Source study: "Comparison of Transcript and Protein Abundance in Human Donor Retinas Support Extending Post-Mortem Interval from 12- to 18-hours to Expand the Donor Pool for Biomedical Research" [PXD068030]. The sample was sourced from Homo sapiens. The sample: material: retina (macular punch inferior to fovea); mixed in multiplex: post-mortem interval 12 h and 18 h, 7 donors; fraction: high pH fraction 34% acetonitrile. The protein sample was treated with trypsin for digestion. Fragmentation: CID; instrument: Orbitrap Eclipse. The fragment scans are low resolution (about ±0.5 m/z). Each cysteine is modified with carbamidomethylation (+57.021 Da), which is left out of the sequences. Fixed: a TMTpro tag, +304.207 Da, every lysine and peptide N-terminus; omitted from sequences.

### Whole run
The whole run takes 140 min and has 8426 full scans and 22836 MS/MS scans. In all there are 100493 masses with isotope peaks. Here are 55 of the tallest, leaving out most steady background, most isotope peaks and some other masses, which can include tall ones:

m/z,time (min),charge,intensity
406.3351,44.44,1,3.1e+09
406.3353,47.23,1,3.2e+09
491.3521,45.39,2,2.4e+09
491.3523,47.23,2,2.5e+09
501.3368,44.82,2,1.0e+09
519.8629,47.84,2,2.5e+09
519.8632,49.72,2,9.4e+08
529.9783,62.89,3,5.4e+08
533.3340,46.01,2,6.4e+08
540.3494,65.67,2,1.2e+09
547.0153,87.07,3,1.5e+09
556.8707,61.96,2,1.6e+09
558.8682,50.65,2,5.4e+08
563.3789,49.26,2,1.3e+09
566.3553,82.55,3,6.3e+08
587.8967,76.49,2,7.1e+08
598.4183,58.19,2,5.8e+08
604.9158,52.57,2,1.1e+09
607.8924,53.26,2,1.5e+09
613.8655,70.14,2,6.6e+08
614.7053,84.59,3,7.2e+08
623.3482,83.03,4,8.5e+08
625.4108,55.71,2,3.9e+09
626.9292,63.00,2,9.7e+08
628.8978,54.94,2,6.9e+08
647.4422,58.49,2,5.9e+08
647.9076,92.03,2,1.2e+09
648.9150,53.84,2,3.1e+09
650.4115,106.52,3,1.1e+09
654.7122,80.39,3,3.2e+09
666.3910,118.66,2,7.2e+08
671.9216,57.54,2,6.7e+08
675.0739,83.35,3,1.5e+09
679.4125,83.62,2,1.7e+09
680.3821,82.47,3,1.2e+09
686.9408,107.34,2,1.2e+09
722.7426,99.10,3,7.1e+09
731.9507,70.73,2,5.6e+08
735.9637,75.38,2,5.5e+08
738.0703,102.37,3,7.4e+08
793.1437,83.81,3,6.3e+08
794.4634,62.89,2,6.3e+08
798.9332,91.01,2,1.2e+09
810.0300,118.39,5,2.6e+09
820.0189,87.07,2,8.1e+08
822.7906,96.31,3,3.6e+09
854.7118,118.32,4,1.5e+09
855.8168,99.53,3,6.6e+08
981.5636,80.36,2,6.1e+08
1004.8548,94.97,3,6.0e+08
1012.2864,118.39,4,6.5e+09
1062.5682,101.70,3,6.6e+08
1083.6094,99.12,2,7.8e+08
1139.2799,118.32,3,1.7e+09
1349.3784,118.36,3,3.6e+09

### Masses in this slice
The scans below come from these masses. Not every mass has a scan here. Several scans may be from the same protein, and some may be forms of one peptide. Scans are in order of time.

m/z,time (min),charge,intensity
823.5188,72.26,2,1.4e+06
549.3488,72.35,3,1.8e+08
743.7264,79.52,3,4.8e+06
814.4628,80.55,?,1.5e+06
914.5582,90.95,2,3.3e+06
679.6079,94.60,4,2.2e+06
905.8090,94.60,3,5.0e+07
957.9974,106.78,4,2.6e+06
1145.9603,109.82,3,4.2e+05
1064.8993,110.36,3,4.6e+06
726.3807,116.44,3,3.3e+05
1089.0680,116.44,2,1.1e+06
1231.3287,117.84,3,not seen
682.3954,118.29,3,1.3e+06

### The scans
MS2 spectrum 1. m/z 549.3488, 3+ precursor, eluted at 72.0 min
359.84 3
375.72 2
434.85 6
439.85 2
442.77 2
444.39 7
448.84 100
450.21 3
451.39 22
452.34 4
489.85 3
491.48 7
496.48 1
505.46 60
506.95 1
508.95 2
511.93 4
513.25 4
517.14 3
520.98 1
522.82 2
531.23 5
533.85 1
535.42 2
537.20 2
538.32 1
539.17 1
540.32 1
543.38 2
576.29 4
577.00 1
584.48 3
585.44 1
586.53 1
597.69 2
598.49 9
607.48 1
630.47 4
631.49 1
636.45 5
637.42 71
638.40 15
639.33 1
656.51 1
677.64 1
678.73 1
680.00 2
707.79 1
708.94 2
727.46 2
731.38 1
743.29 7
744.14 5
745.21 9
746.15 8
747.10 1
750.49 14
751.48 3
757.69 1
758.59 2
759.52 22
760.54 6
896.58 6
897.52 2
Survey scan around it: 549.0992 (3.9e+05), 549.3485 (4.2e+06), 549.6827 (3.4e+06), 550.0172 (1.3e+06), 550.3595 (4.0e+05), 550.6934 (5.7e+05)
Assigned peaks:
451.39	y1 +K
637.42	y2 +W
750.49	y3 +I
444.39	y4++ +H
630.47	b3 +LLV
759.52	b4 +E
896.58	b5 +H
448.84	b5++
505.46	b6++ +I
598.49	b7++ +W
452.34	y1 M+1
631.49	b3 M+1
638.40	y2 M+1
751.48	y3 M+1
760.54	b4 M+1
897.52	b5 M+1
Peptide candidates: {"LLVEHIWK": "very strong"}
From: Retinol-binding protein 3 (RBP3, P10745)

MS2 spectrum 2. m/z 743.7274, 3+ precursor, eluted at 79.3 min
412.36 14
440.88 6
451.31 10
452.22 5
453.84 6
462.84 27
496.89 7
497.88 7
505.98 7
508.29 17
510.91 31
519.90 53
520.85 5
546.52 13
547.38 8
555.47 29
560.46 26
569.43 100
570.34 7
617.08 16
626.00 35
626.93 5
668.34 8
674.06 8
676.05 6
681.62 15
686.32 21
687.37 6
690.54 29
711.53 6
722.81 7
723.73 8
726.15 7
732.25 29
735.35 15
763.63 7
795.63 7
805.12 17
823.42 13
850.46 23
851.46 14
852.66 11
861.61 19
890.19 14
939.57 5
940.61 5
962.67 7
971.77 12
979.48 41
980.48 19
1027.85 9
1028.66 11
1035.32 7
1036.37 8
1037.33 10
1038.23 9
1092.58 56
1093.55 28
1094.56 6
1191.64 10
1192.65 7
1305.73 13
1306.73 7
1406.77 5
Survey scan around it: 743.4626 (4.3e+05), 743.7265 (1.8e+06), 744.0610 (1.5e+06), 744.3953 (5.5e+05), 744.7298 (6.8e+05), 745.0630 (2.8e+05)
Assigned peaks:
451.31	y3 +YLR
508.29	y4 +G
735.35	y6 +NI
850.46	y7 +D
979.48	y8 +E
1092.58	y9 +L
1191.64	y10 +V
1305.73	y11 +N
1406.77	y12 +T
686.32	b3 +FSF
823.42	b4 +H
412.36	b4++
462.84	b5++ +T
519.90	b6++ +N
569.43	b7++ +V
626.00	b8++ +L
690.54	b9++ +E
805.12	b11++ +DN
861.61	b12++ +I
890.19	b13++ +G
971.77	b14++ +Y
1027.85	b15++ +L
668.34	b3-H2O
510.91	b6-H2O++
617.08	b8-H2O++
962.67	b14-H2O++
687.37	b3 M+1
851.46	y7 M+1
980.48	y8 M+1
1093.55	y9 M+1
1192.65	y10 M+1
1306.73	y11 M+1
Peptide candidates: {"FSFHTNVLEDNIGYLR": "very strong"}
From: Retinol-binding protein 3 (RBP3, P10745)

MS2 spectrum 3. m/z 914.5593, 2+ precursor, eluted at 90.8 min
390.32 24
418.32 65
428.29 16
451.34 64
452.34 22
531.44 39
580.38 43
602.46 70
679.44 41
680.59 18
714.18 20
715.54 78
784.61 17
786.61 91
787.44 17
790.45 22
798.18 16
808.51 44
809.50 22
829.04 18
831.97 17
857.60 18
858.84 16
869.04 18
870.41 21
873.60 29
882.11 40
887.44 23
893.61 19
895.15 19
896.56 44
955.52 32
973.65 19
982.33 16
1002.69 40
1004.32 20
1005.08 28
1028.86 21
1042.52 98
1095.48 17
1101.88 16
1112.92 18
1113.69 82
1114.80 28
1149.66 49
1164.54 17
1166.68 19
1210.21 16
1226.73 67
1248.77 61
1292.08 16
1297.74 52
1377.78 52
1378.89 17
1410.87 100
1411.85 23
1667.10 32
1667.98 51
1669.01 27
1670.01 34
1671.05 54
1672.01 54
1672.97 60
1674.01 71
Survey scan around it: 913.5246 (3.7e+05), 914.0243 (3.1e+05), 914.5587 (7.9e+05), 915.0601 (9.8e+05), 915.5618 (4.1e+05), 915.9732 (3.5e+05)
Assigned peaks:
451.34	y1 +K
580.38	y2 +E
679.44	y3 +V
808.51	y4 +E
955.52	y5 +F
1042.52	y6 +S
1113.69	y7 +A
1226.73	y8 +L
1297.74	y9 +A
1410.87	y10 +L
418.32	b1 +I
531.44	b2 +L
602.46	b3 +A
715.54	b4 +L
786.61	b5 +A
873.60	b6 +S
1149.66	b8 +FE
1248.77	b9 +V
1377.78	b10 +E
790.45	y4-H2O
1002.69	b7-H2O
390.32	a1
452.34	y1 M+1
680.59	y3 M+1
787.44	b5 M+1
809.50	y4 M+1
1114.80	y7 M+1
1378.89	b10 M+1
1411.85	y10 M+1
Peptide candidates: {"ILALASFEVEK": "very strong"}
From: Protein LZIC (LZIC, Q8WZA0)

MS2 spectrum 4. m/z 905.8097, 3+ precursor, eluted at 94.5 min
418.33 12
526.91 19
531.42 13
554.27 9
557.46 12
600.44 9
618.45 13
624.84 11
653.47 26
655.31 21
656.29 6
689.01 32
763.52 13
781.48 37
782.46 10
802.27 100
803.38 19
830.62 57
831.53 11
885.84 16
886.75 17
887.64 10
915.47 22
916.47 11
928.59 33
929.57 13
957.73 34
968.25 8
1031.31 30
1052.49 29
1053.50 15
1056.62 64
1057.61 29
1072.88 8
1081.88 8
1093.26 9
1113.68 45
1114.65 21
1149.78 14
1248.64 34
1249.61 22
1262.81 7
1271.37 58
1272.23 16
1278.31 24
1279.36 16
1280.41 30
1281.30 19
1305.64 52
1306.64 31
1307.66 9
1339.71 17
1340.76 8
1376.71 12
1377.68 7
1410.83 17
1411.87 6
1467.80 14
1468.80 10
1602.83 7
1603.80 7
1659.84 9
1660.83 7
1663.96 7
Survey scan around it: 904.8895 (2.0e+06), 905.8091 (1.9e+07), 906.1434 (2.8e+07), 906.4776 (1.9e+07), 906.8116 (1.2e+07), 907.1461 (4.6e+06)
Assigned peaks:
554.27	y4
655.31	y5 +T
915.47	y7 +LF
1052.49	y8 +H
526.91	y8++
1248.64	y10 +PV
624.84	y10++
1305.64	y11 +G
653.47	y11++
1376.71	y12 +A
689.01	y12++
1602.83	y14 +PE
1659.84	y15 +G
830.62	y15++
968.25	y17++ +FQ
1093.26	y19++ +SY
1149.78	y20++ +L
418.33	b1 +L
531.42	b2 +L
618.45	b3 +S
781.48	b4 +Y
928.59	b5 +F
1056.62	b6 +Q
1113.68	b7 +G
557.46	b7++
1339.71	b9 +PE
1410.83	b10 +A
1467.80	b11 +G
1663.96	b13 +PV
957.73	b15++ +HL
1031.31	b16++ +F
1081.88	b17++ +T
1271.37	b20++ +TYD
600.44	b3-H2O
763.52	b4-H2O
802.27	y6 or y14++
656.29	y5 M+1
782.46	b4 M+1
916.47	y7 M+1
929.57	b5 M+1
1053.50	y8 M+1
1057.61	b6 M+1
1114.65	b7 M+1
1249.61	y10 M+1
1306.64	y11 M+1
1340.76	b9 M+1
1377.68	y12 M+1
1411.87	b10 M+1
1468.80	b11 M+1
1603.80	y14 M+1
1660.83	y15 M+1
Peptide candidates: {"LLSYFQGPEAGPVHLFTTYDR": "very strong"}
From: Retinol-binding protein 3 (RBP3, P10745)

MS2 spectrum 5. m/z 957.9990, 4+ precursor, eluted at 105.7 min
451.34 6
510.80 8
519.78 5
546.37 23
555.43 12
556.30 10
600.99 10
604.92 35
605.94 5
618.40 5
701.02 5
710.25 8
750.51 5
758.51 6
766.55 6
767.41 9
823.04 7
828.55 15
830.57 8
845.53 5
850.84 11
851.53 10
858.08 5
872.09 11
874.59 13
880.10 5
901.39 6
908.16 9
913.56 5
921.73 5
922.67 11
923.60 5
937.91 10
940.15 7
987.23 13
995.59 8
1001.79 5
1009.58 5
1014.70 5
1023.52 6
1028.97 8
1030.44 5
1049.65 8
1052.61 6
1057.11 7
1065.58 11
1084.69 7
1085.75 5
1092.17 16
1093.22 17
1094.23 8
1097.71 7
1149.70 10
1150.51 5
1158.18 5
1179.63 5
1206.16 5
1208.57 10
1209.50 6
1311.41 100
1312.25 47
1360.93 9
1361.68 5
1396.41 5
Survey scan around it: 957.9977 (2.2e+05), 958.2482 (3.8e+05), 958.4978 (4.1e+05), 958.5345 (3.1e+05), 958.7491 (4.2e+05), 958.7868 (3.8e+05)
Against scan 4, the neutral mass is about 1113.56 Da heavier. Recurring here: scan 4's y8, y15++, y19++ and y20++.
Assigned peaks:
1052.61	y8
830.57	y15++
1049.65	y18++ +YFQ
1093.22	y19++ +S
1149.70	y20++ +L
1206.16	y21++ +L
1311.41	y23++ +PL
874.59	y23+++
1360.93	y24++ +V
1396.41	y25++ +A
1092.17	y31+++
767.41	b5
519.78	b8++ +PSS
555.43	b9++ +A
1208.57	b10 +V
604.92	b10++
823.04	b14++
1209.50	b10 M+1
Peptide candidates: {"HNPGGPSSAVPLLLSYFQGPEAGPVHLFTTYDR": "strong"}
From: Retinol-binding protein 3 (RBP3, P10745)

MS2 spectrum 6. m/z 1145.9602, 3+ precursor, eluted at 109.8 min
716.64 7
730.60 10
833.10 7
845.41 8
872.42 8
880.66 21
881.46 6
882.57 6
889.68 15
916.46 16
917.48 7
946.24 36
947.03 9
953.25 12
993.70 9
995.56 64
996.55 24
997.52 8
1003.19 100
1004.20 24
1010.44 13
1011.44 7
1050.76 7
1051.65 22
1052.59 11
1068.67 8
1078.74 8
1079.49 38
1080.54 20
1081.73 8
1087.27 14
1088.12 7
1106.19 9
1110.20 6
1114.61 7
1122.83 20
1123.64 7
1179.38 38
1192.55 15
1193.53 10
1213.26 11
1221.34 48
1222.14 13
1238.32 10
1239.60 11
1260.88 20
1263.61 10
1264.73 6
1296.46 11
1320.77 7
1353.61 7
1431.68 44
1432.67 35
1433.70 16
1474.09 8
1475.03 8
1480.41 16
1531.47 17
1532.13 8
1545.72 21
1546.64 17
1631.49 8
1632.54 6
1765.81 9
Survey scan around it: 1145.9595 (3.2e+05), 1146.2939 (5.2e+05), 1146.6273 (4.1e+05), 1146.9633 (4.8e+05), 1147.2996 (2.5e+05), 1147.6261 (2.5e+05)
Assigned peaks:
845.41	y7
916.46	y8 +A
1079.49	y9 +Y
1192.55	y10 +I
1263.61	y11 +A
1431.68	y13 +PA
1545.72	y14 +N
1010.44	y18++
1221.34	y22++
995.56	b6
833.10	b12++
889.68	b13++ +L
946.24	b14++ +L
1003.19	b15++ +N
1051.65	b16++ +P
1087.27	b17++ +A
1122.83	b18++ +A
1179.38	b19++ +I
1260.88	b20++ +Y
1296.46	b21++ +A
1531.47	b25++
1631.49	b27++ +SL
917.48	y8 M+1
996.55	b6 M+1
1080.54	y9 M+1
1193.53	y10 M+1
1264.73	y11 M+1
1432.67	y13 M+1
1546.64	y14 M+1
Peptide candidates: {"LVHDLLPPEVCSLLNPAAIYANNEISLR": "very strong"}
From: Isoform 2 of 5'-nucleotidase domain-containing protein 2 (NT5DC2, Q9H857-2)

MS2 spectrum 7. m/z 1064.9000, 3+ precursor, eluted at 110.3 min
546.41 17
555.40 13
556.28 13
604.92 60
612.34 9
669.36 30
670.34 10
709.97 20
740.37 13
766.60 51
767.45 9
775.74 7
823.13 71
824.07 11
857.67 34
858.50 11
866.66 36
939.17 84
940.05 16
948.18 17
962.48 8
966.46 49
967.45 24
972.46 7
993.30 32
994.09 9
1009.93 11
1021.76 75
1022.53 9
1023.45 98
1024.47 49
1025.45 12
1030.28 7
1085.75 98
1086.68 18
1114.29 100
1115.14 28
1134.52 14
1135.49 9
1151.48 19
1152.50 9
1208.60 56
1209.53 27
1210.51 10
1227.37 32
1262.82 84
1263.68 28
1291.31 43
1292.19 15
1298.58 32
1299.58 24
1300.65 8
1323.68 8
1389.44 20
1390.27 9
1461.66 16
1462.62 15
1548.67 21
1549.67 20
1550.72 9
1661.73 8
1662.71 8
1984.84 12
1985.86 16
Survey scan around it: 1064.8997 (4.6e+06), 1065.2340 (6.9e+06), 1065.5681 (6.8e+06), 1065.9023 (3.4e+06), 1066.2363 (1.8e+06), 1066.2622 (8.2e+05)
Relative to scan 5, the neutral mass is about 636.29 Da lighter. Shared peaks include that scan's b9++, b10, b10++ and b14++. Shifted by that mass, divided by the ion's charge: that scan's y23++ to 993.30 (y18++ here).
Assigned peaks:
612.34	y5
669.36	y6 +G
740.37	y7 +A
966.46	y9 +PE
1023.45	y10 +G
1151.48	y11 +Q
1298.58	y12 +F
1461.66	y13 +Y
1548.67	y14 +S
1661.73	y15 +L
993.30	y18++ +PLL
555.40	b9++
1208.60	b10 +V
604.92	b10++
709.97	b12++ +PL
766.60	b13++ +L
823.13	b14++ +L
866.66	b15++ +S
948.18	b16++ +Y
1021.76	b17++ +F
1085.75	b18++ +Q
1114.29	b19++ +G
1227.37	b21++ +PE
1262.82	b22++ +A
1291.31	b23++ +G
1389.44	b25++ +PV
972.46	b26+++ +H
1009.93	b27+++ +L
1134.52	y11-NH3
857.67	b15-H2O++
939.17	b16-H2O++
670.34	y6 M+1
967.45	y9 M+1
1024.47	y10 M+1
1135.49	y11-NH3 M+1
1152.50	y11 M+1
1209.53	b10 M+1
1299.58	y12 M+1
1462.62	y13 M+1
1549.67	y14 M+1
1662.71	y15 M+1
Peptide candidates: {"HNPGGPSSAVPLLLSYFQGPEAGPVHLF": "very strong"}
From: Retinol-binding protein 3 (RBP3, P10745)

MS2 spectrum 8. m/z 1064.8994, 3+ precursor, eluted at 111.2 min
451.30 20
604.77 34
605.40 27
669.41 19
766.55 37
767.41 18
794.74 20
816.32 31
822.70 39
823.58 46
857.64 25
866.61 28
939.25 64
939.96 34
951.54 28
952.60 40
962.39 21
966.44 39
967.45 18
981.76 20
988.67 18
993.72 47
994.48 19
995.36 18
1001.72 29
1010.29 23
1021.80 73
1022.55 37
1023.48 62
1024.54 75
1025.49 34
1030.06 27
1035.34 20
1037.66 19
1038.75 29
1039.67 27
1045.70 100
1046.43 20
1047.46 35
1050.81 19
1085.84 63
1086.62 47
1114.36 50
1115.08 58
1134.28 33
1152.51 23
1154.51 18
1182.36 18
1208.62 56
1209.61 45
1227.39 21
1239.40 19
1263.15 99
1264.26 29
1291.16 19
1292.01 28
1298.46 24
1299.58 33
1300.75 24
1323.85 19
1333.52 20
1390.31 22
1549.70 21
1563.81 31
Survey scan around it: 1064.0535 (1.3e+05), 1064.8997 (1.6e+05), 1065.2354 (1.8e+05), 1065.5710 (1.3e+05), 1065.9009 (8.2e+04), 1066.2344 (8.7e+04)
Same precursor as scan 7. Shared peaks include scan 7's b19++, b21++, b22++, b23++, y6, y9, y10 and y12.
Assigned peaks:
669.41	y6
966.44	y9 +PEA
1023.48	y10 +G
1298.46	y12 +FQ
951.54	b7
1208.62	b10 +SAV
604.77	b10++
766.55	b13++ +PLL
866.61	b15++ +LS
1021.80	b17++ +YF
1085.84	b18++ +Q
1114.36	b19++ +G
1227.39	b21++ +PE
1263.15	b22++ +A
1291.16	b23++ +G
857.64	b15-H2O++
967.45	y9 M+1
1209.61	b10 M+1
Peptide candidates: {"HNPGGPSSAVPLLLSYFQGPEAGPVHLF": "very strong"}
From: Retinol-binding protein 3 (RBP3, P10745)

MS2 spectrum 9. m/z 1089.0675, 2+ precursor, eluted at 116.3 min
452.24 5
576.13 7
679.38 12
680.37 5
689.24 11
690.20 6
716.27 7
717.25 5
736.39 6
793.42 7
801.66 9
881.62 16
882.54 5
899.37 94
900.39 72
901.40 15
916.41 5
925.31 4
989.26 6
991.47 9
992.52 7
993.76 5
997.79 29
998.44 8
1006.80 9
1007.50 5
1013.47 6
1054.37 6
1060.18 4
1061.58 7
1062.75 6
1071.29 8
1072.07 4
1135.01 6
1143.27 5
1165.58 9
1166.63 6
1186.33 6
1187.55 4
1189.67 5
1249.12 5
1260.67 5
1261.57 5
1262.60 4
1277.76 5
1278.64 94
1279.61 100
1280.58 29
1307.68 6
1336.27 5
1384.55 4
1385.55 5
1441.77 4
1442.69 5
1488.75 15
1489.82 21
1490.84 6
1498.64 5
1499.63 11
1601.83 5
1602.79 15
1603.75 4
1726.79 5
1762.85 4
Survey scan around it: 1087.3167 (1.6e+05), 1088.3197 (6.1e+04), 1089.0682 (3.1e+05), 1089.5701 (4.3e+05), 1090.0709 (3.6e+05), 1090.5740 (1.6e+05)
Assigned peaks:
576.13	y4
689.24	y5 +L
899.37	y7 +PI
1384.55	y12
1441.77	y13 +G
1498.64	y14 +G
452.24	b1 +F
679.38	b3 +NI
736.39	b4 +G
793.42	b5 +G
991.47	b7 +PT
1165.58	b9 +SS
1278.64	b10 +I
1488.75	b12 +PI
1601.83	b13 +L
1061.58	b8-NH3
1260.67	b10-H2O
680.37	b3 M+1
690.20	y5 M+1
992.52	b7 M+1
1062.75	b8-NH3 M+1
1166.63	b9 M+1
Peptide candidates: {"FNIGGPTSSIPILCSYF": "very strong"}
From: Retinol-binding protein 3 (RBP3, P10745)

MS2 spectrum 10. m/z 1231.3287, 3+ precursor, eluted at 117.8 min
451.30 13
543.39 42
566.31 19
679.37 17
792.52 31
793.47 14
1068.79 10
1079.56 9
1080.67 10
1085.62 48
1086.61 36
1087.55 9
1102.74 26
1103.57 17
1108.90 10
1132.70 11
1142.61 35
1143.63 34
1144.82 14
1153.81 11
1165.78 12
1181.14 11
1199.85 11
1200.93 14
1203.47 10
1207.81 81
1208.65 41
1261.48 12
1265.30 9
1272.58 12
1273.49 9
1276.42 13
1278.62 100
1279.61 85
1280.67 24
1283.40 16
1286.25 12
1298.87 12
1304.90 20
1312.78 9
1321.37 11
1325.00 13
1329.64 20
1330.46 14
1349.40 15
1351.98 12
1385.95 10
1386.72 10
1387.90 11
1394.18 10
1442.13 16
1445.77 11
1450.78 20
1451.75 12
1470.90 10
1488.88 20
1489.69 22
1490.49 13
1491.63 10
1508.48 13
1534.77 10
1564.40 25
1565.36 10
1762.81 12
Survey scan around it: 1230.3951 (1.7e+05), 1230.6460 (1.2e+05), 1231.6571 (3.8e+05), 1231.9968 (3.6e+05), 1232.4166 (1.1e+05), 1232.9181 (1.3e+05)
Assigned peaks:
451.30	y1 +K
792.52	y4 +LLD
1085.62	y7 +PPV
543.39	y7++
1142.61	y8 +G
1386.72	y10 +DE
1102.74	y16++
1207.81	y18++ +PI
1278.62	b10
1488.88	b12 +PI
1153.81	b18++
566.31	y2 or b2
679.37	y3 or b3
1086.61	y7 M+1
1279.61	b10 M+1
1387.90	y10 M+1
1489.69	b12 M+1
Peptide candidates: {"FNIGGPTSSIPILCSYFFDEGPPVLLDK": "strong"}
From: Retinol-binding protein 3 (RBP3, P10745)

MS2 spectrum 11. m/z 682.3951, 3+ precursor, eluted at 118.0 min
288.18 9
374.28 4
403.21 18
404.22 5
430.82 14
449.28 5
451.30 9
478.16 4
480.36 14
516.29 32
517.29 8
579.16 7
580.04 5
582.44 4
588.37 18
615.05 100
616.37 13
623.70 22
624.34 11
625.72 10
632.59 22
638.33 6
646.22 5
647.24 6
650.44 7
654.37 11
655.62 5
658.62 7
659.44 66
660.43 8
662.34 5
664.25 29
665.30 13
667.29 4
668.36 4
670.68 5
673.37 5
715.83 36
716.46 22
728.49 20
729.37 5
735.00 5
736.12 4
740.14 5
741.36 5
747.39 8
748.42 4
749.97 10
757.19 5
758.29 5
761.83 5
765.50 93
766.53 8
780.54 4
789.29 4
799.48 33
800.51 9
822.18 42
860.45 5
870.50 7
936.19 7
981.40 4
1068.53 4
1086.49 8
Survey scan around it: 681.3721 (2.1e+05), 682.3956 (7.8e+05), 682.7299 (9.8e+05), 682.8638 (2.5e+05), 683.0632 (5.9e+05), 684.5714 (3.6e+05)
Assigned peaks:
288.18	y2 +LR
403.21	y3 +D
516.29	y4 +I
728.49	y6 +LV
799.48	y7 +A
870.50	y8 +A
747.39	b3 +WQQ
860.45	b4 +L
430.82	b4++
480.36	b5++ +V
588.37	b7++ +DT
623.70	b8++ +A
659.44	b9++ +A
715.83	b10++ +L
765.50	b11++ +V
822.18	b12++ +I
936.19	b14++ +DL
615.05	b8-H2O++
404.22	y3 M+1
517.29	y4 M+1
748.42	b3 M+1
800.51	y7 M+1
Peptide candidates: {"WQQLVDTAALVIDLR": "very strong"}
From: Retinol-binding protein 3 (RBP3, P10745)

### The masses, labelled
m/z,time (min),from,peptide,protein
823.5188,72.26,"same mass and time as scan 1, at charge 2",LLVEHIWK,RBP3
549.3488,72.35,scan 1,LLVEHIWK,RBP3
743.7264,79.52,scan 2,FSFHTNVLEDNIGYLR,RBP3
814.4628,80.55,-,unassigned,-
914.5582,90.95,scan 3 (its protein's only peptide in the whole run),ILALASFEVEK,LZIC (rests on one peptide)
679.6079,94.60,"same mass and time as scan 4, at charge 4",LLSYFQGPEAGPVHLFTTYDR,RBP3
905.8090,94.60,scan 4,LLSYFQGPEAGPVHLFTTYDR,RBP3
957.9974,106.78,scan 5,HNPGGPSSAVPLLLSYFQGPEAGPVHLFTTYDR,RBP3
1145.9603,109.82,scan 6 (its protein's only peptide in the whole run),LVHDLLPPEVCSLLNPAAIYANNEISLR,NT5DC2 (rests on one peptide)
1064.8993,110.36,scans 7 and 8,HNPGGPSSAVPLLLSYFQGPEAGPVHLF,RBP3
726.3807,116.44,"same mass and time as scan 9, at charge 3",FNIGGPTSSIPILCSYF,RBP3
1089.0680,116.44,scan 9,FNIGGPTSSIPILCSYF,RBP3
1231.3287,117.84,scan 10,FNIGGPTSSIPILCSYFFDEGPPVLLDK,RBP3
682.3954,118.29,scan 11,WQQLVDTAALVIDLR,RBP3

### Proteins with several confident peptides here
- Scans 1, 2, 4, 5, 7, 8, 9, 10 and 11: 8 peptides of Retinol-binding protein 3 (RBP3, P10745). These scans cover residues 480-512, 769-783, 1031-1046, 1062-1069 and 1083-1110 of its 1247 residues.